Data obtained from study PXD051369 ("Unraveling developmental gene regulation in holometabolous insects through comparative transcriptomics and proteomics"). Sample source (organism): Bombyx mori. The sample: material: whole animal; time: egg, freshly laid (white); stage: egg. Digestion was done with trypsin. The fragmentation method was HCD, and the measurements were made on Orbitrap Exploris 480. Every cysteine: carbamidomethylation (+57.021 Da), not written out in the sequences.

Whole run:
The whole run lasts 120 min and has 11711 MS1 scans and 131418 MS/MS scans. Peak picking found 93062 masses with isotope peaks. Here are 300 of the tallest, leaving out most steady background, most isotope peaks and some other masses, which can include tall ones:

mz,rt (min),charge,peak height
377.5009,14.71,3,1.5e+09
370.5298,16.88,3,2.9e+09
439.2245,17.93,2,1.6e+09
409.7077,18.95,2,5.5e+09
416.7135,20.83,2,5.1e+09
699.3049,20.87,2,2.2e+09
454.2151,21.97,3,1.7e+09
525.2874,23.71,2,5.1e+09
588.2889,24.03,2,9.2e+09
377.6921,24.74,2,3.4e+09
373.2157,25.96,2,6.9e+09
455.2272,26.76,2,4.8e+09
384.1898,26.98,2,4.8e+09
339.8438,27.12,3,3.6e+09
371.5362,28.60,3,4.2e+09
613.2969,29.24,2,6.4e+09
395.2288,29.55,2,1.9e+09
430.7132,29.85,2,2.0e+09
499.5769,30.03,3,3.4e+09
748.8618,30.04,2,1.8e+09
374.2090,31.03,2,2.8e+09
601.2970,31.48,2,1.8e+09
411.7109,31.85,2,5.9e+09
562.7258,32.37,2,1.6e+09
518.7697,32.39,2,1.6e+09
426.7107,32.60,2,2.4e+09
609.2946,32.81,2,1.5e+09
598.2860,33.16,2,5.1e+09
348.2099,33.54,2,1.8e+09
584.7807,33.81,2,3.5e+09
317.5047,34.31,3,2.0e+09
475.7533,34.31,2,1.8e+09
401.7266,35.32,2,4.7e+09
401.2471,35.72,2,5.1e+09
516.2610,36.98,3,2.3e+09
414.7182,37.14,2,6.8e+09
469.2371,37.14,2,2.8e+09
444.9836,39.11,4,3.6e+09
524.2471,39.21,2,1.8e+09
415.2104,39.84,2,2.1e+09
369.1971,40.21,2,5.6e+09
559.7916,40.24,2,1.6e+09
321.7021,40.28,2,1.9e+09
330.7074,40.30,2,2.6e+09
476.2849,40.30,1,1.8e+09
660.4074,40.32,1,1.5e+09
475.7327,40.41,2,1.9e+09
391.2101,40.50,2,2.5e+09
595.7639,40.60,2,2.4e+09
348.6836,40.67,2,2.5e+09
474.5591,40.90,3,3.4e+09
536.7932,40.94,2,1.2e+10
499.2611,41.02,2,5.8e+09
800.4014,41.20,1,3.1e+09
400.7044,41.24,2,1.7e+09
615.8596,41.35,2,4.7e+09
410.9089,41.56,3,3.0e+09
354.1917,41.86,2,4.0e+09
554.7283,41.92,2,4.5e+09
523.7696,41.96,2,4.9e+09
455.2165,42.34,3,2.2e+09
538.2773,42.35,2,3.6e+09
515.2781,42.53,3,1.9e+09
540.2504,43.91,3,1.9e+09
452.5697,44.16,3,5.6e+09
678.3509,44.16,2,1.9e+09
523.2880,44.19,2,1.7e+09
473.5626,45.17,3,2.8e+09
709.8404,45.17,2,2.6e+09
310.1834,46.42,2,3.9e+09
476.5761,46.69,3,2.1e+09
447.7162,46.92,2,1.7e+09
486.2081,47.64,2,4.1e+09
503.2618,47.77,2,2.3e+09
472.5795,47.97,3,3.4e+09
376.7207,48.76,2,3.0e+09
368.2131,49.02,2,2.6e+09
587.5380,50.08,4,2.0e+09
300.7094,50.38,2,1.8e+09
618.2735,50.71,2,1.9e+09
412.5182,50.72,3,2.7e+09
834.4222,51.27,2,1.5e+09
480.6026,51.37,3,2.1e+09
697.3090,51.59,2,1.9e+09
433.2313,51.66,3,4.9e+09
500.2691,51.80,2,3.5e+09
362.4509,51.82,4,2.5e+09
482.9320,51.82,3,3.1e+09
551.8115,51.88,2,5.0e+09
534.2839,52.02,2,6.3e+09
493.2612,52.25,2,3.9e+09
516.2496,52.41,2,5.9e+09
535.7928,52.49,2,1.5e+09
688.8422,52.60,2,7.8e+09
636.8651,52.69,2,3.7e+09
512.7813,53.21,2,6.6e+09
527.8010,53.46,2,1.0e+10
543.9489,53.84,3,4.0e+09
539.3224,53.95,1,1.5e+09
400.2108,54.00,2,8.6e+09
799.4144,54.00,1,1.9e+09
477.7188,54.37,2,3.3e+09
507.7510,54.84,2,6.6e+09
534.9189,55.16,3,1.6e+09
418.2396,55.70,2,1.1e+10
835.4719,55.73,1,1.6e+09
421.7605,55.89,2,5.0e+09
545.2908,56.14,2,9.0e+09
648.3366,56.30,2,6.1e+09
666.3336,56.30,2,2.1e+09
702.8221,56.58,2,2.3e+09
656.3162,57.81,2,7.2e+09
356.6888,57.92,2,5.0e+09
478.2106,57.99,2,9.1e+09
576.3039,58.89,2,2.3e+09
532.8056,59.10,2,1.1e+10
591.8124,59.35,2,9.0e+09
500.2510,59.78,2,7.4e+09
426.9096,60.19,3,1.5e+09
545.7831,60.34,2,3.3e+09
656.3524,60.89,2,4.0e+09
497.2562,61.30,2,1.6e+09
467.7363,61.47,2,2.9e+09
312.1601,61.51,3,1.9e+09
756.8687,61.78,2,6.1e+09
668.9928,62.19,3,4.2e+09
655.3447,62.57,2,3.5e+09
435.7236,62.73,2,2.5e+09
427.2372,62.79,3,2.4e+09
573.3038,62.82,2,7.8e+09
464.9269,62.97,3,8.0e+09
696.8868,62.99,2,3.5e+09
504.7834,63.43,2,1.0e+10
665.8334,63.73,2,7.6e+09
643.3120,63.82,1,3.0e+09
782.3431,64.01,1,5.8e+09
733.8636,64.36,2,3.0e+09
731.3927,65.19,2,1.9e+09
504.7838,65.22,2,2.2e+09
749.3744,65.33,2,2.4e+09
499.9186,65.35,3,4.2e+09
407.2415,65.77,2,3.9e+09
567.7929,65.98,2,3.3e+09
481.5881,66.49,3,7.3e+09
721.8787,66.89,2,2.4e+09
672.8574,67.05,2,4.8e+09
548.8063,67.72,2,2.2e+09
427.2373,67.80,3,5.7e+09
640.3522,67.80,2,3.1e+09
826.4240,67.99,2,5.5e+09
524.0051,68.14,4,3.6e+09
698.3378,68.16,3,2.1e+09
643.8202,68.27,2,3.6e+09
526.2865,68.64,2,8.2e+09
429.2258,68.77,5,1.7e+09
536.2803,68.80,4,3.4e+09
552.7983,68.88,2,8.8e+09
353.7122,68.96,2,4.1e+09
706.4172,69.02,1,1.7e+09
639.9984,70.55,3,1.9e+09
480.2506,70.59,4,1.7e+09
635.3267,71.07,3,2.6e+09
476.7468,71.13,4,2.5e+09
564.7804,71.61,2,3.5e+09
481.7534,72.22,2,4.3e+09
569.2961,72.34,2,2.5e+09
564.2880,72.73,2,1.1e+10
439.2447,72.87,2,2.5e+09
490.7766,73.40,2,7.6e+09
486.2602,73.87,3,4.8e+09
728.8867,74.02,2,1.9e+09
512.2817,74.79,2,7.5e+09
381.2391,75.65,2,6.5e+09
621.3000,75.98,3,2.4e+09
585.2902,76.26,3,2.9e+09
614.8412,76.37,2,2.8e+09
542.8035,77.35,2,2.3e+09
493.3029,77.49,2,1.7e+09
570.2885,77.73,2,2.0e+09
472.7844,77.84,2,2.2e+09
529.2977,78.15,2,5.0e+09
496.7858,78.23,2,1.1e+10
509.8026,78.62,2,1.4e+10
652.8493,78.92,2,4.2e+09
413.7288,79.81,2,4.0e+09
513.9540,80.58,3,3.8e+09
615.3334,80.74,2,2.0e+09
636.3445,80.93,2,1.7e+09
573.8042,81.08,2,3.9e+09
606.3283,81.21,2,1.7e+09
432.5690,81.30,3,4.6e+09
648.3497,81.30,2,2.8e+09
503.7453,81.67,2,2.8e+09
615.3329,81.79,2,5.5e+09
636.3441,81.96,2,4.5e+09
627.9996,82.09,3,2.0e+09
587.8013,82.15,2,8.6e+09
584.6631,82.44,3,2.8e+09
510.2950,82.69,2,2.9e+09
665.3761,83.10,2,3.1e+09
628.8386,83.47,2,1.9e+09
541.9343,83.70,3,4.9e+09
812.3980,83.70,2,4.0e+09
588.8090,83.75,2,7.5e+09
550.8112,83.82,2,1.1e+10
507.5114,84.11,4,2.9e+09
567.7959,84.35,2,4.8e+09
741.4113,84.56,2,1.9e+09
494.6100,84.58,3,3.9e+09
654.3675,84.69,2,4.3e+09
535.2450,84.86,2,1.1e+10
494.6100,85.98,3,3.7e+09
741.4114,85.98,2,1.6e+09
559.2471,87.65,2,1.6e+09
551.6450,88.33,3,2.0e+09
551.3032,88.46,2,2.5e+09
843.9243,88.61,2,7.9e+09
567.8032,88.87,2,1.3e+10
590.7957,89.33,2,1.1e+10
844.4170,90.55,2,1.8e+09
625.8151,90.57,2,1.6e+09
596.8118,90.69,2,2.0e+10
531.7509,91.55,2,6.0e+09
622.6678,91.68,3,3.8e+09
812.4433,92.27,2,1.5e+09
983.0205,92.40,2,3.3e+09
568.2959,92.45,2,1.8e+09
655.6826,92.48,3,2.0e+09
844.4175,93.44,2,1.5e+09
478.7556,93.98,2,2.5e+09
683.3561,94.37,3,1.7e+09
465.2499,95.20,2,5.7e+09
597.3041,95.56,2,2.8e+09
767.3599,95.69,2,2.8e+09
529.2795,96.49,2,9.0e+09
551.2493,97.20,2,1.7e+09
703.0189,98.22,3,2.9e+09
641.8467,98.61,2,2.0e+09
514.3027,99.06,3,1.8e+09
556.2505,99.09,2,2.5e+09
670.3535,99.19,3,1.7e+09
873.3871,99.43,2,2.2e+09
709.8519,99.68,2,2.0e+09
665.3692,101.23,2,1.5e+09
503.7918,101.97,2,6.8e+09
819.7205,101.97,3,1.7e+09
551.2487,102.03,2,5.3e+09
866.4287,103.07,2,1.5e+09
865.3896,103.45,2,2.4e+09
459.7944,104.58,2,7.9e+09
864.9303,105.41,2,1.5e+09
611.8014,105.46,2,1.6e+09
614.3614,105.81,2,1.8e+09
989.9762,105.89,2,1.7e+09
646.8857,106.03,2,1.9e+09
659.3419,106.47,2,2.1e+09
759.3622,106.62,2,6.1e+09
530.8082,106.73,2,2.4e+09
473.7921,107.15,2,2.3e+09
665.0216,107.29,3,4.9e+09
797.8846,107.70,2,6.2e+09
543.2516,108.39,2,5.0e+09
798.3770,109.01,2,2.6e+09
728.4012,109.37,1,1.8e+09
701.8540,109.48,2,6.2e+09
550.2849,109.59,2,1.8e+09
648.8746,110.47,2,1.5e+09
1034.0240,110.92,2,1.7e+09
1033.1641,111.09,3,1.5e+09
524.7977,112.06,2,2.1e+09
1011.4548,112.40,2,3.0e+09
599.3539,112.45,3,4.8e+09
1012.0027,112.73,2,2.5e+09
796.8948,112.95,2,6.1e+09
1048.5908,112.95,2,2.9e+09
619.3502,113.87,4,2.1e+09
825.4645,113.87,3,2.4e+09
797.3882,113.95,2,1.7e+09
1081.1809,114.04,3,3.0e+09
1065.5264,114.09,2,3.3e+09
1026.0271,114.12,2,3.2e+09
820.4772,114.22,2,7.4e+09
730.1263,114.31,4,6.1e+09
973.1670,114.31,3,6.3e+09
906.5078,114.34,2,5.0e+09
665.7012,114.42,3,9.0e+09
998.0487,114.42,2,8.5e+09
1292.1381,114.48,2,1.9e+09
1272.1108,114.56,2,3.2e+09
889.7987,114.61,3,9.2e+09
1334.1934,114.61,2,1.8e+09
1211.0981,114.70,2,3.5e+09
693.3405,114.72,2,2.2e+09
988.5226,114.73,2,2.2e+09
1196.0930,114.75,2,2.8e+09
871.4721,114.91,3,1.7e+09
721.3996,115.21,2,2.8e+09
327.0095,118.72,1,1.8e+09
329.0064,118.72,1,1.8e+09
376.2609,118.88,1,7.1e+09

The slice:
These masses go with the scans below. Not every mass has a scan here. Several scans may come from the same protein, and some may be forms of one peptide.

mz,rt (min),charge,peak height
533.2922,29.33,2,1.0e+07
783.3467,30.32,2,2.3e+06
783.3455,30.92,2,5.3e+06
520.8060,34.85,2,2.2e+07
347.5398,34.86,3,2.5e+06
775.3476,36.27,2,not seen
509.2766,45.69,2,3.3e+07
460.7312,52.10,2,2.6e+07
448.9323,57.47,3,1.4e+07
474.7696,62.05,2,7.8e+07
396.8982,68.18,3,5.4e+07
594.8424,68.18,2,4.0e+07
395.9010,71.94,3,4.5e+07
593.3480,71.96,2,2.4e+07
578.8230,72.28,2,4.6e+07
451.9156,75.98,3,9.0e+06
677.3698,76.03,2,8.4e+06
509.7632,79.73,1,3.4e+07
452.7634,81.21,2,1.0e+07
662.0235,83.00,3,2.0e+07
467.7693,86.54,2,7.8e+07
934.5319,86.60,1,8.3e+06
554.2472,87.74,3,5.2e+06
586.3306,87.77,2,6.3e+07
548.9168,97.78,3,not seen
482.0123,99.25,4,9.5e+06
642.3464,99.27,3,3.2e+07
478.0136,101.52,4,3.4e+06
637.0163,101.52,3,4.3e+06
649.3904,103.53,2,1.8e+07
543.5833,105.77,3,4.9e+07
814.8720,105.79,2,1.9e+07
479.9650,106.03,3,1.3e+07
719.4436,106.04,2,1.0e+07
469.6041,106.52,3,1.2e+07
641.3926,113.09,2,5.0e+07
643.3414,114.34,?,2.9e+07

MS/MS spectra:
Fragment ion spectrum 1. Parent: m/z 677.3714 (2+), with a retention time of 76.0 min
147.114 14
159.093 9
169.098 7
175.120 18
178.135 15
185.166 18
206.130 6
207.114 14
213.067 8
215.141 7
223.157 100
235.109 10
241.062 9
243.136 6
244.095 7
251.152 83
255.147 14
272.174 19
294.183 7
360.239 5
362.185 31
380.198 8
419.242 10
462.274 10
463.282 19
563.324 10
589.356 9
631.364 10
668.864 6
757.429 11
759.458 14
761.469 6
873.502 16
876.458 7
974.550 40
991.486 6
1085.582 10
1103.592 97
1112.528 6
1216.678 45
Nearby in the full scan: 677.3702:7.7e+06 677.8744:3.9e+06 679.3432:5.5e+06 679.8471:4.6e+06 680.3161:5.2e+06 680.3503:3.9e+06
Peptide: HLETNGLAVFPR, 99%
Peak labels:
- y1, 175.120
- internal LE-CO, 215.141
- a2, 223.157
- internal LE, 243.136
- b2, 251.152
- y2-NH3, 255.147
- y2, 272.174
- b3-H2O, 362.185
- b3, 380.198
- y3, 419.242
- y5, 589.356
- parent-NH3 2+, 668.864
- y7, 759.458
- y8, 873.502
- y9, 974.550
- y10-H2O, 1085.582
- y10, 1103.592
- y11, 1216.678

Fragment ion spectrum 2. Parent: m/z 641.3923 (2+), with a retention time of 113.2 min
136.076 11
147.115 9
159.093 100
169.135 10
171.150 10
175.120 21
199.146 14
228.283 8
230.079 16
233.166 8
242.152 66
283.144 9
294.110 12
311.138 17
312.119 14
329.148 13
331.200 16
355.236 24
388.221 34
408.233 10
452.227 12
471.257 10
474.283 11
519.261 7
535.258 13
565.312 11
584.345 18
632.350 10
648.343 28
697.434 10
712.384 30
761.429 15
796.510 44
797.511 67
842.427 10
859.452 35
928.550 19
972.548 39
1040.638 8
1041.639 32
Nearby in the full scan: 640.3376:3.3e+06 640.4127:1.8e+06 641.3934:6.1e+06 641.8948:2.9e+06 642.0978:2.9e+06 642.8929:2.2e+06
Peptide: LQLMPILGQLR, 90%
Peak labels:
- y1, 175.120
- b2, 242.152
- b3, 355.236
- y7, 796.510
- y9, 1040.638
Another precursor seems to contribute: KPVALLMHGLLGSADDWLLM[+15.9949]GPSK (4+), giving y1 147.115, y3 331.200, y4 388.221, y5 535.258, y6 648.343, y7 761.429

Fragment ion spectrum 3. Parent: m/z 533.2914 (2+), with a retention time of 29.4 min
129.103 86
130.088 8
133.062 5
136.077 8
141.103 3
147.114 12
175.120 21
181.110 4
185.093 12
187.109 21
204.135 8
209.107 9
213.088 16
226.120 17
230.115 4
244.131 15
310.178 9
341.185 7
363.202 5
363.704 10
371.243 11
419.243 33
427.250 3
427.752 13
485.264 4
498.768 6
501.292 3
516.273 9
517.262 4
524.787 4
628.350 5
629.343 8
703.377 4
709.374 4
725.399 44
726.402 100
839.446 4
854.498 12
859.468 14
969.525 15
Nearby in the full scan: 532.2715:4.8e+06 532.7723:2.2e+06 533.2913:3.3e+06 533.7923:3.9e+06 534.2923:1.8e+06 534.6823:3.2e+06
Peptide: PDKPQEPVR, 99%
Peak labels:
- y1, 175.120
- a2, 185.093
- b2, 213.088
- b3, 341.185
- y6 2+, 363.202
- y3, 371.243
- y7 2+, 427.250
- y5, 628.350
- y6, 725.399

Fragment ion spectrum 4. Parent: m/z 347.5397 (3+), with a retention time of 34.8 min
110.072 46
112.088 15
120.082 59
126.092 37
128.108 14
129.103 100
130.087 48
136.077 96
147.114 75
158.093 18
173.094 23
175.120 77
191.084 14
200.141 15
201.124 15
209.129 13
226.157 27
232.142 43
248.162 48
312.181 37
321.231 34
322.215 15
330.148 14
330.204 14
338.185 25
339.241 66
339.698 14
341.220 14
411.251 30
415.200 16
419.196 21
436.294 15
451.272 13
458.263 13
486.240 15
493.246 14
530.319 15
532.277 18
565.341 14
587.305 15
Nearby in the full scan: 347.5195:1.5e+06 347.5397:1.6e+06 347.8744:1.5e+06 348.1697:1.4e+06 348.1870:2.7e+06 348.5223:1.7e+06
Peptide: KPLPEEVTK, 99%
Peak labels:
- y1-H2O, 129.103
- y1-NH3, 130.087
- y1, 147.114
- b2-NH3, 209.129
- b2, 226.157
- y2, 248.162
- b3-H2O, 321.231
- b3-NH3, 322.215
- y3-NH3, 330.204
- b3, 339.241
- b4, 436.294
- y4-H2O, 458.263
- b5, 565.341
- y5-H2O, 587.305

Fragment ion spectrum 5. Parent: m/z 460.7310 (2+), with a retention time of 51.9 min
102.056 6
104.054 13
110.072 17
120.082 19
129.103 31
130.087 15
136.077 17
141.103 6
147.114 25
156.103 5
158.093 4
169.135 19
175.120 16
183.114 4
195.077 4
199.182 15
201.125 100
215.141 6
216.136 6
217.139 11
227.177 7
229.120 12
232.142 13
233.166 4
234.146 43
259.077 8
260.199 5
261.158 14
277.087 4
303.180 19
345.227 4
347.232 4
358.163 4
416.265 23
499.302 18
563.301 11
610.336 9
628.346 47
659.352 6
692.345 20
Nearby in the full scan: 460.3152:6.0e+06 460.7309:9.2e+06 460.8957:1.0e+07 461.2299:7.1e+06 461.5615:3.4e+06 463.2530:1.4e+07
Peptide: DIEM[+15.9949]LAGR, 99%
Peak labels:
- imm(E), 102.056
- imm(M), 104.054
- y1-NH3, 158.093
- y1, 175.120
- a2, 201.125
- b2, 229.120
- y2, 232.142
- y3, 303.180
- b3, 358.163
- y4, 416.265
- y5-CH4SO, 499.302
- y5, 563.301
- y6-CH4SO, 628.346
- y6, 692.345

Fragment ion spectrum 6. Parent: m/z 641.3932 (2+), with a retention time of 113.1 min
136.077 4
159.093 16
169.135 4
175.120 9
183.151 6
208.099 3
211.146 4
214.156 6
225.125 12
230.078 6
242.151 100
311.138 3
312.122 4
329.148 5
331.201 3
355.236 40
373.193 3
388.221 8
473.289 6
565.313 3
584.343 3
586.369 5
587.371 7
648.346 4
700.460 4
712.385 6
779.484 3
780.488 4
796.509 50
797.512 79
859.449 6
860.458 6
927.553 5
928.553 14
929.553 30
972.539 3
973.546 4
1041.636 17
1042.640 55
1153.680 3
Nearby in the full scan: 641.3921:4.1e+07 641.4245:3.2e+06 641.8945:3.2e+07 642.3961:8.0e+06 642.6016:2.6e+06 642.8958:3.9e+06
Same precursor as scan 2 and at about the same time. Shared peaks include scan 2's b2, b3, y1 and y7.
Peptide: LQLMPILGQLR, 99%
Peak labels:
- y1, 175.120
- internal PI-CO, 183.151
- internal PI, 211.146
- a2, 214.156
- b2-NH3, 225.125
- b2, 242.151
- b3, 355.236
- internal QLM, 373.193
- y4, 473.289
- b5-H2O, 565.313
- y5, 586.369
- y7-NH3, 779.484
- y7, 796.509
- y8, 927.553

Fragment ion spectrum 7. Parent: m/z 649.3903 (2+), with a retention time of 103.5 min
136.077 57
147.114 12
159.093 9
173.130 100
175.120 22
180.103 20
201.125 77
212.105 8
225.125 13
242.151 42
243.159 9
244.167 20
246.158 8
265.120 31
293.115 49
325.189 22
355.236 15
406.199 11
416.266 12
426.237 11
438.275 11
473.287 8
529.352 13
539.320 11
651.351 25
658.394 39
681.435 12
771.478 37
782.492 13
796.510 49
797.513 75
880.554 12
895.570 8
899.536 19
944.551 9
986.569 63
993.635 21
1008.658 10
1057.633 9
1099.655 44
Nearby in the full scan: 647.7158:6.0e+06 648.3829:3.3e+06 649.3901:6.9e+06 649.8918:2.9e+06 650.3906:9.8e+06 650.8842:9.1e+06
Compared with scan 6, the neutral mass is about 15.99 Da heavier. Shared peaks include scan 6's b2, b3, y1, y4 and y7.
Peptide: LQLM[+15.9949]PILGQLR, 99%
Peak labels:
- y1, 175.120
- b2-NH3, 225.125
- b2, 242.151
- b3, 355.236
- y3, 416.266
- b4-CH4SO, 438.275
- y4, 473.287
- y7, 796.510

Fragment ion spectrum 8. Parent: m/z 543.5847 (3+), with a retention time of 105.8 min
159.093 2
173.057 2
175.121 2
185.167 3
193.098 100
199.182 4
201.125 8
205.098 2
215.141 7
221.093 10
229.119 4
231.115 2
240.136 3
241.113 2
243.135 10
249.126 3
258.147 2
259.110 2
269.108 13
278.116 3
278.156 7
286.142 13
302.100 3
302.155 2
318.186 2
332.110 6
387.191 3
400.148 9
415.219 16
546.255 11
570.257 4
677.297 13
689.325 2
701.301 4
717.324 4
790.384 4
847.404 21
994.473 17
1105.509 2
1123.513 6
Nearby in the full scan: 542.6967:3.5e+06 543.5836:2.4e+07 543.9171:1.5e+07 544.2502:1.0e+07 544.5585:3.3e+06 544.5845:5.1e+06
Peptide: GYGDLEFGLMMHMK, 99%
Peak labels:
- internal GD, 173.057
- a2, 193.098
- internal DL-CO, 201.125
- internal FG, 205.098
- internal LE-CO, 215.141
- b2, 221.093
- internal DL, 229.119
- internal MH-CO, 241.113
- internal LE, 243.135
- internal MH, 269.108
- b3, 278.116
- y2, 278.156
- internal GDL, 286.142
- internal GLM, 302.155
- internal FGL, 318.186
- internal MMH, 400.148
- y3, 415.219
- y4, 546.255
- y5, 677.297
- y6, 790.384
- y7, 847.404
- y8, 994.473
- y9-H2O, 1105.509
- y9, 1123.513

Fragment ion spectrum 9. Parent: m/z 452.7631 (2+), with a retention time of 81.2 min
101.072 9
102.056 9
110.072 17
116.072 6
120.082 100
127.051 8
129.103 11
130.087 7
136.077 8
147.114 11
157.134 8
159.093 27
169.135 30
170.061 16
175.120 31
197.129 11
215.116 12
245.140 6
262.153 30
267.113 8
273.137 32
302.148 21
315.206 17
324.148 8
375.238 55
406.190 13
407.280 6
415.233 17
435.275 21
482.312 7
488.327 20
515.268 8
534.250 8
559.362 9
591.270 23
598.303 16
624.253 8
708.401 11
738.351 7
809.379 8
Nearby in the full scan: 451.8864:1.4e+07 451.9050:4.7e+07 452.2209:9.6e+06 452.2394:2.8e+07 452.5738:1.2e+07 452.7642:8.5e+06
Peptide: no confident match

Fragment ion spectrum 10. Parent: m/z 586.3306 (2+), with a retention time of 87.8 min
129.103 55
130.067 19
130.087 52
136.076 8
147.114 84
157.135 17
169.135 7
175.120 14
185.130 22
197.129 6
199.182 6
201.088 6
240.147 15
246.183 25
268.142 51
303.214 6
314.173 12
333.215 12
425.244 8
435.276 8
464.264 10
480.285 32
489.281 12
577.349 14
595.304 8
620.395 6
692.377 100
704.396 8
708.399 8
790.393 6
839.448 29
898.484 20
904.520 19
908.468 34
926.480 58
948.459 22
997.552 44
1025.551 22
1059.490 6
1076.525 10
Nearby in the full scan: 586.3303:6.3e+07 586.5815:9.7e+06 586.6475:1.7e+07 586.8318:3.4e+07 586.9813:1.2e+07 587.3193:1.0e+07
Peptide: [-17.0265]-QRPVIDFSVK, 99%
Peak labels:
- y1-H2O, 129.103
- y1-NH3, 130.087
- y1, 147.114
- internal PV-CO, 169.135
- internal PV, 197.129
- a2, 240.147
- y2, 246.183
- b2, 268.142
- y3, 333.215
- internal PVID, 425.244
- b4, 464.264
- y4, 480.285
- b5, 577.349
- b6, 692.377
- y6, 708.399
- b7, 839.448
- a8, 898.484
- y8, 904.520
- b8-H2O, 908.468
- b8, 926.480
- a9, 997.552
- b9, 1025.551
Another precursor seems to contribute: IAELAALQGTWDGEKR (3+), giving y1 175.120, b2 185.130, y2 303.214, b3 314.173, y4 489.281, y6 790.393, y8 948.459, y9 1076.525

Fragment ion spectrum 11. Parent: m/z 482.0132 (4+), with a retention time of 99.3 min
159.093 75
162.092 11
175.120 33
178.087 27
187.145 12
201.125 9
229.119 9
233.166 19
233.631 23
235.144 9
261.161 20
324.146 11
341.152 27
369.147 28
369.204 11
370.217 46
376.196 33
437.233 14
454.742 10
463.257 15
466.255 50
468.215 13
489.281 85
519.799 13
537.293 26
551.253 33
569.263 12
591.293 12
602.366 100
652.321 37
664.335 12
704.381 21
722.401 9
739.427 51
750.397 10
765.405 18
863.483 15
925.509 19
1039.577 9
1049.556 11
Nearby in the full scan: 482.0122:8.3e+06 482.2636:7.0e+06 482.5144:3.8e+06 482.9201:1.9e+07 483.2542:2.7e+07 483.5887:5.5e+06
Peptide: M[+15.9949]SQRPTGILWHLLSNR, 90%
Peak labels:
- imm(W), 159.093
- y1, 175.120
- internal LS, 201.125
- internal WH, 324.146
- y6 2+, 370.217
- y3, 376.196
- internal LWH, 437.233
- y7-NH3 2+, 454.742
- y7 2+, 463.257
- y4, 489.281
- y8 2+, 519.799
- y5, 602.366
- y6-NH3, 722.401
- y6, 739.427
- y7, 925.509

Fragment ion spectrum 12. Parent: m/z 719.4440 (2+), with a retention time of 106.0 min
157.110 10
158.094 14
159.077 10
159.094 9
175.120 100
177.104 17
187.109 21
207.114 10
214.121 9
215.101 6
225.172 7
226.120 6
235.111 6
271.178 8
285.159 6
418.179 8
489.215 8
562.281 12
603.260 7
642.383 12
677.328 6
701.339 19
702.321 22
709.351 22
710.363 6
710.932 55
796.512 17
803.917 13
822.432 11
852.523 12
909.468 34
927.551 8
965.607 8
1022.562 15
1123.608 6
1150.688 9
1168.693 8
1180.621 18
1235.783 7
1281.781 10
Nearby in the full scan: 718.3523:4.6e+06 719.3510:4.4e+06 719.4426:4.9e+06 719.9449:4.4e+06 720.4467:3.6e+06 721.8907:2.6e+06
Compared with scan 6, this peptide measures about 156.10 Da heavier. The peaks in common include scan 6's y1, y7 and y8.
Peptide: RLQLMPILGQLR, 99%
Peak labels:
- y1-H2O, 157.110
- y1-NH3, 158.094
- y1, 175.120
- y2-NH3, 271.178
- b5, 642.383
- parent-NH3 2+, 710.932
- y7, 796.512
- b7, 852.523
- y8, 927.551
- b8, 965.607
- b10, 1150.688
- y10, 1168.693
- y11, 1281.781
Another precursor seems to contribute: TGVGTLSIFGAMQR (2+), giving b2 159.077, y5 562.281, y6 709.351, y7 822.432, y8 909.468, y9 1022.562, y10 1123.608, y11 1180.621

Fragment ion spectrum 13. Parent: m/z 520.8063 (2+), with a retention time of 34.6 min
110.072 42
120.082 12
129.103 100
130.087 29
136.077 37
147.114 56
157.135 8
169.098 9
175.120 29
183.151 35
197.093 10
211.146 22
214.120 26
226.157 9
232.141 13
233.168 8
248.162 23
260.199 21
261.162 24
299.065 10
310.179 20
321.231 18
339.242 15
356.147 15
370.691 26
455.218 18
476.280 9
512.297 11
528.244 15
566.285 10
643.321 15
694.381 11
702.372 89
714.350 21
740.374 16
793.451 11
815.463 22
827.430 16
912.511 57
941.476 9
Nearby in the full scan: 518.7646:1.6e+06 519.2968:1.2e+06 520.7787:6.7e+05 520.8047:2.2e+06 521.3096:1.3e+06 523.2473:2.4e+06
The same neutral mass as scan 4, in a different charge state and at about the same time. Recurring here: that scan's b2, b3, y1 and y2.
Peptide: KPLPEEVTK, 99%
Peak labels:
- y1-H2O, 129.103
- y1-NH3, 130.087
- y1, 147.114
- b2, 226.157
- y2, 248.162
- b3-H2O, 321.231
- b3, 339.242
- internal PEE, 356.147
- internal PEEV, 455.218
- y4, 476.280
- parent-NH3 2+, 512.297
- internal PLPEE, 566.285
- b6, 694.381
- y6, 702.372
- b7, 793.451
- y7, 815.463
- y8, 912.511
Another precursor seems to contribute: VNLSVHEDK (2+), giving b2 214.120, y4 528.244, y6 714.350, y7 827.430, y8 941.476

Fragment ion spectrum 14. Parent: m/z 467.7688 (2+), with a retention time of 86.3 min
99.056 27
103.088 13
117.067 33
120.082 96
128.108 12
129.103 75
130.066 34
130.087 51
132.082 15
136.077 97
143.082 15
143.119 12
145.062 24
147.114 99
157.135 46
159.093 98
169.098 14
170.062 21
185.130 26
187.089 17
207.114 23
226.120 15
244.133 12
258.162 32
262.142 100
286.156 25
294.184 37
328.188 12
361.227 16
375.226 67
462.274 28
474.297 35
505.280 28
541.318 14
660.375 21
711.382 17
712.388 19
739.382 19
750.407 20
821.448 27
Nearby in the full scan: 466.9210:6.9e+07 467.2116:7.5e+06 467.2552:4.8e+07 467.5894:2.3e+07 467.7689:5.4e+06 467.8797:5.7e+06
Peptide: LAELDVFK, 99%
Peak labels:
- imm(F), 120.082
- y1-H2O, 129.103
- y1-NH3, 130.087
- y1, 147.114
- a2, 157.135
- b2, 185.130
- y2, 294.184
- internal LDV, 328.188
- y6, 750.407
- y7, 821.448

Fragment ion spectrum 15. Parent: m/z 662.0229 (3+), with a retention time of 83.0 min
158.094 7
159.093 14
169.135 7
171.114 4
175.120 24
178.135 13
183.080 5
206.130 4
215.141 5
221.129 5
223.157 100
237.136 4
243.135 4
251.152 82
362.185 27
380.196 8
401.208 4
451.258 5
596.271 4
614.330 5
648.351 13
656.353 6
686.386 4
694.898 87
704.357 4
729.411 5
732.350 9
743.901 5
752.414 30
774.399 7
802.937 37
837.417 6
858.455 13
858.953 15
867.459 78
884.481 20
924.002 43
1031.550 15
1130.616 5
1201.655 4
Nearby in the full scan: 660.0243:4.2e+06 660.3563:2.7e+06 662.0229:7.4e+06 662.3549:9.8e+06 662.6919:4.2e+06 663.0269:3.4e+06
Against scan 1, this peptide measures about 630.32 Da heavier. Shared peaks include that scan's b2, b3 and y1.
Peptide: HLETN[+0.9840]GLAVFPRPVYNR, 99%
Peak labels:
- y1-NH3, 158.094
- internal GL, 171.114
- y1, 175.120
- internal LE-CO, 215.141
- a2, 223.157
- internal LE, 243.135
- b2, 251.152
- b3-H2O, 362.185
- b3, 380.196
- y7 2+, 451.258
- b5, 596.271
- y5, 648.351
- parent-NH3 3+, 656.353
- y12-NH3 2+, 686.386
- y12 2+, 694.898
- y13-NH3 2+, 743.901
- y13 2+, 752.414
- y14 2+, 802.937
- b8, 837.417
- y15-H2O 2+, 858.455
- y15-NH3 2+, 858.953
- y15 2+, 867.459
- y7-NH3, 884.481
- y16 2+, 924.002
- y8-NH3, 1031.550
- y9-NH3, 1130.616
- y10-NH3, 1201.655

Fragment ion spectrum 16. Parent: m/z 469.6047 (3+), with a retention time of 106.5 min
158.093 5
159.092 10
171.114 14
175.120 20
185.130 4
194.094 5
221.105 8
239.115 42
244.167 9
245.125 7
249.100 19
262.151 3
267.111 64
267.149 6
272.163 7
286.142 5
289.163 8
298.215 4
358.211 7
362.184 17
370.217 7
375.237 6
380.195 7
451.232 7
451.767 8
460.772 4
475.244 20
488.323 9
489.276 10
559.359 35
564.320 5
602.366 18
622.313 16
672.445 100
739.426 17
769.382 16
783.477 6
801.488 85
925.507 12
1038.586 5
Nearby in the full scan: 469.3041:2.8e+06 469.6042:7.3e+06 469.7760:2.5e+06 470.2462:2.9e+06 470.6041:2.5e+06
Against scan 11, this peptide measures about 518.23 Da lighter. Shared peaks include that scan's y1, y4, y5, y6, y6 2+ and y7.
Peptide: PTGILWHLLSNR, 99%
Peak labels:
- y1-NH3, 158.093
- imm(W), 159.092
- a2, 171.114
- y1, 175.120
- y2, 289.163
- y6 2+, 370.217
- y4, 489.276
- y5, 602.366
- y6, 739.426
- y7, 925.507
- y8, 1038.586

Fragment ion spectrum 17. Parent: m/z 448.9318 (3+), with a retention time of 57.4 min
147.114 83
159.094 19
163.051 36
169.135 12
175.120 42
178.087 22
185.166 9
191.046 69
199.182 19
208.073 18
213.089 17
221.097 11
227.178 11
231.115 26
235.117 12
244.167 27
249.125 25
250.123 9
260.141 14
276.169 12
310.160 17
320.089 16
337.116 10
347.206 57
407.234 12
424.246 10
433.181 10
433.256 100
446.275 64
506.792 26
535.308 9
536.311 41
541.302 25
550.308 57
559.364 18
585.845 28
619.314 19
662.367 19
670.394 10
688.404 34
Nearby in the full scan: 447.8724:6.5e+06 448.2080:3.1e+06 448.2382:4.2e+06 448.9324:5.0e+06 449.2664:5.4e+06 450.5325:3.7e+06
Peptide: RQRPVIDFSVK, 90%
Peak labels:
- y1, 147.114
- b3-NH3, 424.246
- b7 2+, 433.256
- b8 2+, 506.792
- b9-H2O 2+, 541.302
- b9 2+, 550.308
- y10-H2O 2+, 585.845

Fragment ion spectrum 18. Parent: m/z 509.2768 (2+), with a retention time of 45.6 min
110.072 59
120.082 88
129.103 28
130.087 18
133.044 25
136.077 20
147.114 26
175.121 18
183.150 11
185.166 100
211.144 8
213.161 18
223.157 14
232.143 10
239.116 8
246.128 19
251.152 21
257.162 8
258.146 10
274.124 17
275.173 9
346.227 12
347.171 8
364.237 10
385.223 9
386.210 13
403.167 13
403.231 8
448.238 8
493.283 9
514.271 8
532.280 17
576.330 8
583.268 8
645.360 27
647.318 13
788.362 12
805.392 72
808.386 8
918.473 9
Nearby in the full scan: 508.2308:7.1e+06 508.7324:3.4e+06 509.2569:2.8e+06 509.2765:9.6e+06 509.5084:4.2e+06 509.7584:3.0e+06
Peptide: VICLEQQK, 99%
Peak labels:
- y1-H2O, 129.103
- y1-NH3, 130.087
- imm(C(cam)), 133.044
- y1, 147.114
- a2, 185.166
- b2, 213.161
- internal IC-CO, 246.128
- y2-H2O, 257.162
- y2-NH3, 258.146
- internal IC, 274.124
- y2, 275.173
- y3-H2O, 385.223
- y3-NH3, 386.210
- internal CLE, 403.167
- y3, 403.231
- y4-H2O, 514.271
- y4, 532.280
- y5, 645.360
- y6-NH3, 788.362
- y6, 805.392
- y7, 918.473

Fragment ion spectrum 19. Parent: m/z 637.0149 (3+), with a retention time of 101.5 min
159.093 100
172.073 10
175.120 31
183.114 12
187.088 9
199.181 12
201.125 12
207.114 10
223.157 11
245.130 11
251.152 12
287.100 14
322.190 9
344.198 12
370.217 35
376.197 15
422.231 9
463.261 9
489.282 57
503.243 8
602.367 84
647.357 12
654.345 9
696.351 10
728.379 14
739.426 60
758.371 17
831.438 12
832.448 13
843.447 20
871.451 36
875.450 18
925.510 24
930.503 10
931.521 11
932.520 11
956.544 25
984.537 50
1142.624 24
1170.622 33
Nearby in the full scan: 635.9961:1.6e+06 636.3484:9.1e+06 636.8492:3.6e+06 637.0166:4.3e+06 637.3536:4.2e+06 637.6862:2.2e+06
Compared with scan 11, this peptide measures about 16.00 Da lighter. The peaks in common include scan 11's y1, y3, y4, y5, y6, y6 2+, y7 and y7 2+.
Peptide: MSQRPTGILWHLLSNR, 99%
Peak labels:
- imm(W), 159.093
- y1, 175.120
- internal LS-H2O, 183.114
- internal LS, 201.125
- internal HL-CO, 223.157
- internal HL, 251.152
- y6 2+, 370.217
- y3, 376.197
- y7 2+, 463.261
- y4, 489.282
- b4, 503.243
- y5, 602.367
- b11 2+, 654.345
- y6, 739.426
- b7, 758.371
- b8, 871.451
- y7, 925.510
- a9, 956.544
- b9, 984.537
- a10, 1142.624
- b10, 1170.622

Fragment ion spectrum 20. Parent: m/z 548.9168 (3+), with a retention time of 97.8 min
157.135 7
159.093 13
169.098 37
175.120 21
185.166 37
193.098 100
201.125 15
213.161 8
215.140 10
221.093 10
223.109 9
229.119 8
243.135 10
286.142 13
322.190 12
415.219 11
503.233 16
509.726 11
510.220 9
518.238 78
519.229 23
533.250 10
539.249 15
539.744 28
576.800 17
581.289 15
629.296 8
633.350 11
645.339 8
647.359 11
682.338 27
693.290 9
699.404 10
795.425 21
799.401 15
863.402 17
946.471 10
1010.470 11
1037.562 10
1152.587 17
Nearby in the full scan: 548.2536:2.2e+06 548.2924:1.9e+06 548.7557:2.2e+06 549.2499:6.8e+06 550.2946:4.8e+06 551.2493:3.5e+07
Peptide: GYGDLEFGLM[+15.9949]MHMK, 45%; else GYGDLEFGLMM[+15.9949]HMK, 45%
Peak labels (first sequence):
- a2, 193.098
- b2, 221.093
- internal GDL, 286.142
- y3, 415.219
- y5-CH4SO, 629.296
- y5, 693.290
- y7-CH4SO, 799.401
- y7, 863.402
- y8-CH4SO, 946.471
- y8, 1010.470

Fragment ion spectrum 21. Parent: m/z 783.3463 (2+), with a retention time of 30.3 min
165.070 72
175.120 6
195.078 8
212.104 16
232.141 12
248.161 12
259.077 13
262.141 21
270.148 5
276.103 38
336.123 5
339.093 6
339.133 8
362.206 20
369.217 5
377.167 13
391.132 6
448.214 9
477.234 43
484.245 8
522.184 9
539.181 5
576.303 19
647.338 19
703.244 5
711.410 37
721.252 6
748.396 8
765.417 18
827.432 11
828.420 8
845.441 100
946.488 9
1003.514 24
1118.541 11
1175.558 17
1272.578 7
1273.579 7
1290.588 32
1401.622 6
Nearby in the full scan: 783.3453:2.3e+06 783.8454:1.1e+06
Peptide: M[+15.9949]QN[+0.9840]GDGTPTAVDNTK, 99%
Peak labels:
- b2-CH4SO, 212.104
- y2, 248.161
- b2-NH3, 259.077
- internal PTA, 270.148
- b2, 276.103
- y3, 362.206
- internal PTAV, 369.217
- b3, 391.132
- y4, 477.234
- internal PTAVD, 484.245
- y5, 576.303
- y6, 647.338
- b7-H2O, 703.244
- b7, 721.252
- y7, 748.396
- y8-H2O, 827.432
- y8-NH3, 828.420
- y8, 845.441
- y9, 946.488
- y10, 1003.514
- y11, 1118.541
- y12, 1175.558
- y13-H2O, 1272.578
- y13-H2O iso1, 1273.579
- y13, 1290.588
- y14-NH3, 1401.622

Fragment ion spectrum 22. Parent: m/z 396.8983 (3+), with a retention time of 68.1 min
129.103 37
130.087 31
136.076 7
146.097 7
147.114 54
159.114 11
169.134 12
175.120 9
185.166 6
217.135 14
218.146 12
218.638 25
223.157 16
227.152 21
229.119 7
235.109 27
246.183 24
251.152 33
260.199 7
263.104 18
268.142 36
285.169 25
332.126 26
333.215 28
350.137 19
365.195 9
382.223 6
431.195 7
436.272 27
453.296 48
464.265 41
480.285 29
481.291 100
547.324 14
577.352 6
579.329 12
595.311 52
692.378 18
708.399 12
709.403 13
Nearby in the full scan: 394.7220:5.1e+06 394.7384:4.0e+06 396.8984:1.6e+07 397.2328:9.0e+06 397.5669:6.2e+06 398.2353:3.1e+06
Against scan 10, the neutral mass is about 17.03 Da heavier. Recurring here: scan 10's y1, y2, y3, y4 and y6. Shifted by that mass: that scan's b2 to 285.169, b4 to 481.291, b6 to 709.403.
Peptide: QRPVIDFSVK, 99%
Peak labels:
- y1-H2O, 129.103
- y1-NH3, 130.087
- y1, 147.114
- internal ID, 229.119
- internal FS, 235.109
- y2, 246.183
- internal DF, 263.104
- b2-NH3, 268.142
- b2, 285.169
- internal DFS-H2O, 332.126
- y3, 333.215
- internal DFS, 350.137
- b3-NH3, 365.195
- b3, 382.223
- a4, 453.296
- b4-NH3, 464.265
- y4, 480.285
- b4, 481.291
- b5-NH3, 577.352
- y5, 595.311
- b6-NH3, 692.378
- y6, 708.399
- b6, 709.403

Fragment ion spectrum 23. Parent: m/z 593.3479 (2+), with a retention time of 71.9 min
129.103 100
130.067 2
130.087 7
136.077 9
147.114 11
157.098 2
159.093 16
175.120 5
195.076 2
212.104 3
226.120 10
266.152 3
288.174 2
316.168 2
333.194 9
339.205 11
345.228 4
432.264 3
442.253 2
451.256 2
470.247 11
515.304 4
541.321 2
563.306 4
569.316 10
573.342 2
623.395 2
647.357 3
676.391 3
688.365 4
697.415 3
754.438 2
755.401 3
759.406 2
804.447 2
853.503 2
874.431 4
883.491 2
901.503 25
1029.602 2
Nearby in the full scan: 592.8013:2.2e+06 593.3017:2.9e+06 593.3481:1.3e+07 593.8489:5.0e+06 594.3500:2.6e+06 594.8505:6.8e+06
Peptide: GVKPQIMVWK, 99%
Peak labels:
- a2, 129.103
- y1-NH3, 130.087
- y1, 147.114
- b2, 157.098
- imm(W), 159.093
- internal PQ, 226.120
- y2-NH3, 316.168
- y2, 333.194
- internal PQI, 339.205
- y3, 432.264
- y7 2+, 451.256
- internal PQIM, 470.247
- y8 2+, 515.304
- y4, 563.306
- internal PQIMV, 569.316
- b6, 623.395
- y5, 676.391
- b7, 754.438
- internal PQIMVW, 755.401
- y6, 804.447
- b8, 853.503
- y7, 901.503
- y8, 1029.602

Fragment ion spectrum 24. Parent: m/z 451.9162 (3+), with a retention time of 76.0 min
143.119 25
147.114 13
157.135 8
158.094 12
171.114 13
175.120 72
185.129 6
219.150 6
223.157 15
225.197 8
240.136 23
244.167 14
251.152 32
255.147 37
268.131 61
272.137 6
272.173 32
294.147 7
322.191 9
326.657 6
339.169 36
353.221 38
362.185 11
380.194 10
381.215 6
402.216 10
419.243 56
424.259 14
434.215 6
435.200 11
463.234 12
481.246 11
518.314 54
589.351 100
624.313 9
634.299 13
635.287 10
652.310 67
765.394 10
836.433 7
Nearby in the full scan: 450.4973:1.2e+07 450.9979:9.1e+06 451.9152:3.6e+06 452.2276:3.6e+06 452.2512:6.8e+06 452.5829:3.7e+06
The same neutral mass as scan 1, in a different charge state and at about the same time. The peaks in common include scan 1's b2, b3, y1, y2, y3 and y5.
Peptide: HLETNGLAVFPR, 99%
Peak labels:
- internal GL-CO, 143.119
- internal LA-CO, 157.135
- y1-NH3, 158.094
- internal GL, 171.114
- y1, 175.120
- internal LA, 185.129
- a2, 223.157
- b2, 251.152
- y2-NH3, 255.147
- y2, 272.173
- b6 2+, 326.657
- b3-H2O, 362.185
- b3, 380.194
- y3-NH3, 402.216
- y3, 419.243
- b4-H2O, 463.234
- b4, 481.246
- y4, 518.314
- y5, 589.351
- a6, 624.313
- b6-H2O, 634.299
- b6-NH3, 635.287
- b6, 652.310
- b7, 765.394
- b8, 836.433

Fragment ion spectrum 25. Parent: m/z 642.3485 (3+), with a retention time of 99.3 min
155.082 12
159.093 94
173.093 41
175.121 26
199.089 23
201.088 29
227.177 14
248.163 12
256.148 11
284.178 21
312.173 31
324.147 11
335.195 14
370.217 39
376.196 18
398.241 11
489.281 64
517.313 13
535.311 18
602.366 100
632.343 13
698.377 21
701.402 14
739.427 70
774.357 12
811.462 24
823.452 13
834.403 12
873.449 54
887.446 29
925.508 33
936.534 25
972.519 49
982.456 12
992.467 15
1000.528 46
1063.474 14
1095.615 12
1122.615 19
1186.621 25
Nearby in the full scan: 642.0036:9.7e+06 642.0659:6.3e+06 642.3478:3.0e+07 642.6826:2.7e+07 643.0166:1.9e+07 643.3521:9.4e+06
The same neutral mass as scan 11, in a different charge state and at about the same time. Shared peaks include that scan's y1, y3, y4, y5, y6, y6 2+ and y7.
Peptide: M[+15.9949]SQRPTGILWHLLSNR, 99%
Peak labels:
- imm(W), 159.093
- y1, 175.121
- internal IL, 227.177
- internal WH, 324.147
- y6 2+, 370.217
- y3, 376.196
- y4, 489.281
- y5, 602.366
- y6, 739.427
- b7, 774.357
- b8-CH4SO, 823.452
- b8, 887.446
- y7, 925.508
- b9-CH4SO, 936.534
- b9, 1000.528
- b10-CH4SO, 1122.615
- b10, 1186.621
Another precursor seems to contribute: TTFFHHEYPWILSASDDQTIR (4+), giving y4 517.313, y5 632.343, y7 834.403, y9 992.467, b8 1063.474

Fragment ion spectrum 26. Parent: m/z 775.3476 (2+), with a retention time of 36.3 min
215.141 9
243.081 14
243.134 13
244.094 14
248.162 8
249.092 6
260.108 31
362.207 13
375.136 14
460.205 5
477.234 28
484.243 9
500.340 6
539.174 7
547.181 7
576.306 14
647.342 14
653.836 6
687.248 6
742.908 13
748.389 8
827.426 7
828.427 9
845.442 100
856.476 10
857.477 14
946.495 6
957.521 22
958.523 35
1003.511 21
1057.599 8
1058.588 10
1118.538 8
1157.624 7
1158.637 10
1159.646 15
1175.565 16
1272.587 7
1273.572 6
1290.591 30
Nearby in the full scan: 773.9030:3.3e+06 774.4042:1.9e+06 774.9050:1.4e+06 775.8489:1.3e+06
Against scan 21, the neutral mass is about 16.00 Da lighter. Recurring here: scan 21's y6, y7, y8, y9, y10, y11, y12 and y13. Moved by the same mass: that scan's b2 to 260.108, b3 to 375.136.
Peptide: MQN[+0.9840]GDGTPTAVDNTK, 99%
Peak labels:
- b2-NH3, 243.081
- internal QN[+0.9840], 244.094
- y2, 248.162
- b2, 260.108
- y3, 362.207
- b3, 375.136
- y4-NH3, 460.205
- y4, 477.234
- internal PTAVD, 484.243
- b5, 547.181
- y5, 576.306
- y6, 647.342
- b7-H2O, 687.248
- y7, 748.389
- y8-H2O, 827.426
- y8, 845.442
- y9, 946.495
- y10, 1003.511
- y11, 1118.538
- y12, 1175.565
- y13-H2O, 1272.587
- y13-NH3, 1273.572
- y13, 1290.591

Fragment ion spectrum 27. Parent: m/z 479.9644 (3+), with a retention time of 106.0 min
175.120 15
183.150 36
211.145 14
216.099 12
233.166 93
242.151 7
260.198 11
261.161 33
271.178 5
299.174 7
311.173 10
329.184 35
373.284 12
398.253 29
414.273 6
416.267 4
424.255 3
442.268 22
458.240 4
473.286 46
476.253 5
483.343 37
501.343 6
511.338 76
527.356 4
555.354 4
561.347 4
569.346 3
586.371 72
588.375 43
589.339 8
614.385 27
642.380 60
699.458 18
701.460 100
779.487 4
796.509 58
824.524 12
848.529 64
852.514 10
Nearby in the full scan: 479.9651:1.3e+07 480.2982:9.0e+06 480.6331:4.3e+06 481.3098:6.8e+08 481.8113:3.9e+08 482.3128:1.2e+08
The same neutral mass as scan 12, in a different charge state and at about the same time. Recurring here: scan 12's b5, b7, y1 and y7.
Peptide: RLQLMPILGQLR, 99%
Peak labels:
- y1, 175.120
- y2-NH3, 271.178
- internal LGQ, 299.174
- b3, 398.253
- y3, 416.267
- y4, 473.286
- a4, 483.343
- b4, 511.338
- y5-NH3, 569.346
- y5, 586.371
- a5, 614.385
- b5, 642.380
- y6, 699.458
- y7-NH3, 779.487
- y7, 796.509
- a7, 824.524
- b7, 852.514

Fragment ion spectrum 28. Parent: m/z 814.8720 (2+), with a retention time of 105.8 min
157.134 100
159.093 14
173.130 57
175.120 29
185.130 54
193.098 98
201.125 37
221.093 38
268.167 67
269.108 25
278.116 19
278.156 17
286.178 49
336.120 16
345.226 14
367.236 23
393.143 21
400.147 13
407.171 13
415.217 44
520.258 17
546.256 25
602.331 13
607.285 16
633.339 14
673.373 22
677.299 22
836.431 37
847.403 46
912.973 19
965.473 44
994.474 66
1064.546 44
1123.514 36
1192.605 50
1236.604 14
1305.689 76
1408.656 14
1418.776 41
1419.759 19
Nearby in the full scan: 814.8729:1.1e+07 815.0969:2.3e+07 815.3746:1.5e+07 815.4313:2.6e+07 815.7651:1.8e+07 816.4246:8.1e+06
Same neutral mass as scan 8, at another charge and at about the same time. The peaks in common include that scan's b3, y2, y3, y4, y5, y7, y8 and y9.
Peptide: GYGDLEFGLMMHMK, 99%
Peak labels:
- a2, 193.098
- b2, 221.093
- b3, 278.116
- y2, 278.156
- internal YGD, 336.120
- b4, 393.143
- internal MMH, 400.147
- y3, 415.217
- y4, 546.256
- y5, 677.299
- y7, 847.403
- y8, 994.474
- y9, 1123.514
- y10, 1236.604
- y12, 1408.656
Another precursor seems to contribute: AITVFSPDGHLLQVEYAQEAVR (3+), giving y1 175.120, b2 185.130, b3 286.178, y3 345.226, y5 602.331, y7 836.431, y8 965.473, y9 1064.546, y10 1192.605, y11 1305.689, y12 1418.776

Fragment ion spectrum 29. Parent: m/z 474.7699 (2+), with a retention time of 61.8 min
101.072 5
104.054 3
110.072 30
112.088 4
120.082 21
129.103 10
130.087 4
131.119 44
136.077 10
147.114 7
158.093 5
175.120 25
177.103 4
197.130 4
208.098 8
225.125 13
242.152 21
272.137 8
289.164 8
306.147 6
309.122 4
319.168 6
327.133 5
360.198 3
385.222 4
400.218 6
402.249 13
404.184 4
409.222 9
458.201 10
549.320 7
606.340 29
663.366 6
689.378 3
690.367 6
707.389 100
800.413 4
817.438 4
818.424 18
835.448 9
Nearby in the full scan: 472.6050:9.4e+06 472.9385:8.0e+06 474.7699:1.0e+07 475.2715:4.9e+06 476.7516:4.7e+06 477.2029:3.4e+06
Peptide: LQTGFLNR, 99%
Peak labels:
- imm(Q), 101.072
- imm(R-NH3), 112.088
- imm(F), 120.082
- y1-NH3, 158.093
- y1, 175.120
- b2-NH3, 225.125
- b2, 242.152
- y2-NH3, 272.137
- y2, 289.164
- internal TGF, 306.147
- y3-NH3, 385.222
- b4, 400.218
- y3, 402.249
- y7-H2O 2+, 409.222
- y4, 549.320
- y5, 606.340
- y6-H2O, 689.378
- y6-NH3, 690.367
- y6, 707.389
- y7-H2O, 817.438
- y7-NH3, 818.424
- y7, 835.448

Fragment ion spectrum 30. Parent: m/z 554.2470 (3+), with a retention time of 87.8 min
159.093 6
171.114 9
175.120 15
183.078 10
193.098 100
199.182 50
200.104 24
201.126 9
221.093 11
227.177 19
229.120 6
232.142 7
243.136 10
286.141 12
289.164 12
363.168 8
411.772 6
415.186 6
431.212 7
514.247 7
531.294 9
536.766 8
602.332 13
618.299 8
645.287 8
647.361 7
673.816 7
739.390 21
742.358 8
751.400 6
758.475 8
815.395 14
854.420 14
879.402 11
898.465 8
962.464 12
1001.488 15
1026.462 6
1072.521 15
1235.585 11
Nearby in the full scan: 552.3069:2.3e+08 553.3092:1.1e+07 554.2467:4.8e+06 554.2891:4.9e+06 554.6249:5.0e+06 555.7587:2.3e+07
Peptide: GYGDLEFGLM[+15.9949]MHM[+15.9949]K, 40%; else GYGDLEFGLMM[+15.9949]HM[+15.9949]K, 35%; else GYGDLEFGLM[+15.9949]M[+15.9949]HMK, 10%
Peak labels (first sequence):
- a2, 193.098
- b2, 221.093
- internal GDL, 286.141
- y3, 431.212
- y5-CH4SO, 645.287
- y7-CH4SO, 815.395
- y7, 879.402
- y8-CH4SO, 962.464
- y8, 1026.462

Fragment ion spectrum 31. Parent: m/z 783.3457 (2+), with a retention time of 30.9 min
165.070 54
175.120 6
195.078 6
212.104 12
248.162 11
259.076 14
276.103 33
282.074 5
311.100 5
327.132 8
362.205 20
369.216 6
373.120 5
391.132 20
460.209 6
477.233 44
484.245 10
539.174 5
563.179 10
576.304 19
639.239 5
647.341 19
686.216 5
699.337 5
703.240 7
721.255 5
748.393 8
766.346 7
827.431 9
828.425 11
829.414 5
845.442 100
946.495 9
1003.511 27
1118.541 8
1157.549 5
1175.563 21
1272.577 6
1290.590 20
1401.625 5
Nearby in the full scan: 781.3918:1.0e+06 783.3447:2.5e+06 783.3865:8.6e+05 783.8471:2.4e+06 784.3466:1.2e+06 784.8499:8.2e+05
Same precursor as scan 21. Shared peaks include that scan's y6, y7, y8, y9, y10, y11, y12 and y13.
Peptide: M[+15.9949]QN[+0.9840]GDGTPTAVDNTK, 99%
Peak labels:
- b2-CH4SO, 212.104
- y2, 248.162
- b2-NH3, 259.076
- b2, 276.103
- b3-CH4SO, 327.132
- y3, 362.205
- internal PTAV, 369.216
- b3-H2O, 373.120
- b3, 391.132
- y4-NH3, 460.209
- y4, 477.233
- internal PTAVD, 484.245
- b5, 563.179
- y5, 576.304
- y6, 647.341
- b7-H2O, 703.240
- b7, 721.255
- y7, 748.393
- y8-H2O, 827.431
- y8-NH3, 828.425
- y8, 845.442
- y9, 946.495
- y10, 1003.511
- y11, 1118.541
- y12-H2O, 1157.549
- y12, 1175.563
- y13-H2O, 1272.577
- y13, 1290.590
- y14-NH3, 1401.625

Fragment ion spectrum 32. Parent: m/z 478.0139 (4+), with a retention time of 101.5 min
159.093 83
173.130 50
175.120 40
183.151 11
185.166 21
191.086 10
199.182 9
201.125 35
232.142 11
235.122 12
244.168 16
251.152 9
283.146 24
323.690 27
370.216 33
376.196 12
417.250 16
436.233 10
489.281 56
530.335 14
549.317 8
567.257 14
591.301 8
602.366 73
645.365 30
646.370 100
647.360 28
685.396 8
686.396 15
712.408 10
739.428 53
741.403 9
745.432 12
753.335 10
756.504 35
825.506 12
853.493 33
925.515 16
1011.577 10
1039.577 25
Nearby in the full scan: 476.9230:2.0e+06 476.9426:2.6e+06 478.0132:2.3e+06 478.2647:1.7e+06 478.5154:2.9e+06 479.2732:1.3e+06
Same neutral mass as scan 19, at another charge and at about the same time. Shared peaks include that scan's y1, y3, y4, y5, y6, y6 2+ and y7.
Peptide: MSQRPTGILWHLLSNR, 90%
Peak labels:
- imm(W), 159.093
- internal LS-CO, 173.130
- y1, 175.120
- a2, 191.086
- internal LS, 201.125
- internal HL, 251.152
- y6 2+, 370.216
- y3, 376.196
- b8 2+, 436.233
- y4, 489.281
- y5, 602.366
- y11-H2O 2+, 646.370
- y6, 739.428
- y7, 925.515

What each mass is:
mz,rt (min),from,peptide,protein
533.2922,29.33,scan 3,PDKPQEPVR,Methenyltetrahydrofolate synthase domain-containing protein (A0A8R2AK25)
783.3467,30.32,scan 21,M[+15.9949]QN[+0.9840]GDGTPTAVDNTK,Methenyltetrahydrofolate synthase domain-containing protein (A0A8R2AK25)
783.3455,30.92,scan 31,M[+15.9949]QN[+0.9840]GDGTPTAVDNTK,Methenyltetrahydrofolate synthase domain-containing protein (A0A8R2AK25)
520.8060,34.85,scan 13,KPLPEEVTK,Methenyltetrahydrofolate synthase domain-containing protein (A0A8R2AK25)
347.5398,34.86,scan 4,KPLPEEVTK,Methenyltetrahydrofolate synthase domain-containing protein (A0A8R2AK25)
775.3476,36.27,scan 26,MQN[+0.9840]GDGTPTAVDNTK,Methenyltetrahydrofolate synthase domain-containing protein (A0A8R2AK25)
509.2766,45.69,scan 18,VICLEQQK,Methenyltetrahydrofolate synthase domain-containing protein (A0A8R2AK25)
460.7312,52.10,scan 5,DIEM[+15.9949]LAGR,Methenyltetrahydrofolate synthase domain-containing protein (A0A8R2AK25)
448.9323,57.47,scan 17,RQRPVIDFSVK,Methenyltetrahydrofolate synthase domain-containing protein (A0A8R2AK25)
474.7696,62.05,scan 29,LQTGFLNR,Methenyltetrahydrofolate synthase domain-containing protein (A0A8R2AK25)
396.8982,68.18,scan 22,QRPVIDFSVK,Methenyltetrahydrofolate synthase domain-containing protein (A0A8R2AK25)
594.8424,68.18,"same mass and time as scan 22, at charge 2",QRPVIDFSVK,Methenyltetrahydrofolate synthase domain-containing protein (A0A8R2AK25)
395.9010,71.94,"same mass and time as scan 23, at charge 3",GVKPQIMVWK,Methenyltetrahydrofolate synthase domain-containing protein (A0A8R2AK25)
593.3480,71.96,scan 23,GVKPQIMVWK,Methenyltetrahydrofolate synthase domain-containing protein (A0A8R2AK25)
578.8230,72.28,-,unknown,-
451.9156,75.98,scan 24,HLETNGLAVFPR,Methenyltetrahydrofolate synthase domain-containing protein (A0A8R2AK25)
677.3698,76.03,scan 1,HLETNGLAVFPR,Methenyltetrahydrofolate synthase domain-containing protein (A0A8R2AK25)
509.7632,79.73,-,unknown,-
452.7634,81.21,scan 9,unknown,-
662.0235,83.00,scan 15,HLETN[+0.9840]GLAVFPRPVYNR,Methenyltetrahydrofolate synthase domain-containing protein (A0A8R2AK25)
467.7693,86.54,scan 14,LAELDVFK,Methenyltetrahydrofolate synthase domain-containing protein (A0A8R2AK25)
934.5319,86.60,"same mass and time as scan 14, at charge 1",LAELDVFK,Methenyltetrahydrofolate synthase domain-containing protein (A0A8R2AK25)
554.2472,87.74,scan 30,GYGDLEFGLM[+15.9949]MHM[+15.9949]K (site uncertain),Methenyltetrahydrofolate synthase domain-containing protein (A0A8R2AK25)
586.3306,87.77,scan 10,[-17.0265]-QRPVIDFSVK,Methenyltetrahydrofolate synthase domain-containing protein (A0A8R2AK25)
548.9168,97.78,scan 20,GYGDLEFGLM[+15.9949]MHMK (site uncertain),Methenyltetrahydrofolate synthase domain-containing protein (A0A8R2AK25)
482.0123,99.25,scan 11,M[+15.9949]SQRPTGILWHLLSNR,Methenyltetrahydrofolate synthase domain-containing protein (A0A8R2AK25)
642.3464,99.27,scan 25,M[+15.9949]SQRPTGILWHLLSNR,Methenyltetrahydrofolate synthase domain-containing protein (A0A8R2AK25)
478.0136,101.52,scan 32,MSQRPTGILWHLLSNR,Methenyltetrahydrofolate synthase domain-containing protein (A0A8R2AK25)
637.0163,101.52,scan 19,MSQRPTGILWHLLSNR,Methenyltetrahydrofolate synthase domain-containing protein (A0A8R2AK25)
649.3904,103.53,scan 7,LQLM[+15.9949]PILGQLR,Methenyltetrahydrofolate synthase domain-containing protein (A0A8R2AK25)
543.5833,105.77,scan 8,GYGDLEFGLMMHMK,Methenyltetrahydrofolate synthase domain-containing protein (A0A8R2AK25)
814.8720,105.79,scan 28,GYGDLEFGLMMHMK,Methenyltetrahydrofolate synthase domain-containing protein (A0A8R2AK25)
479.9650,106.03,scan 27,RLQLMPILGQLR,Methenyltetrahydrofolate synthase domain-containing protein (A0A8R2AK25)
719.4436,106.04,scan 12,RLQLMPILGQLR,Methenyltetrahydrofolate synthase domain-containing protein (A0A8R2AK25)
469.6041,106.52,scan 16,PTGILWHLLSNR,Methenyltetrahydrofolate synthase domain-containing protein (A0A8R2AK25)
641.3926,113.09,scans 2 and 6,LQLMPILGQLR,Methenyltetrahydrofolate synthase domain-containing protein (A0A8R2AK25)
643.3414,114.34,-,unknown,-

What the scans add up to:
- Scans 1, 2, 3, 4, 5, 6, 7, 8, 10, 11, 12, 13, 14, 15, 16, 17, 18, 19, 20, 21, 22, 23, 24, 25, 26, 27, 28, 29, 30, 31 and 32: 17 peptides of Methenyltetrahydrofolate synthase domain-containing protein (A0A8R2AK25). These scans cover residues 7-30, 40-56, 70-77, 86-102, 111-118, 177-190, 238-273, 353-363 and 384-393 of its 477 residues.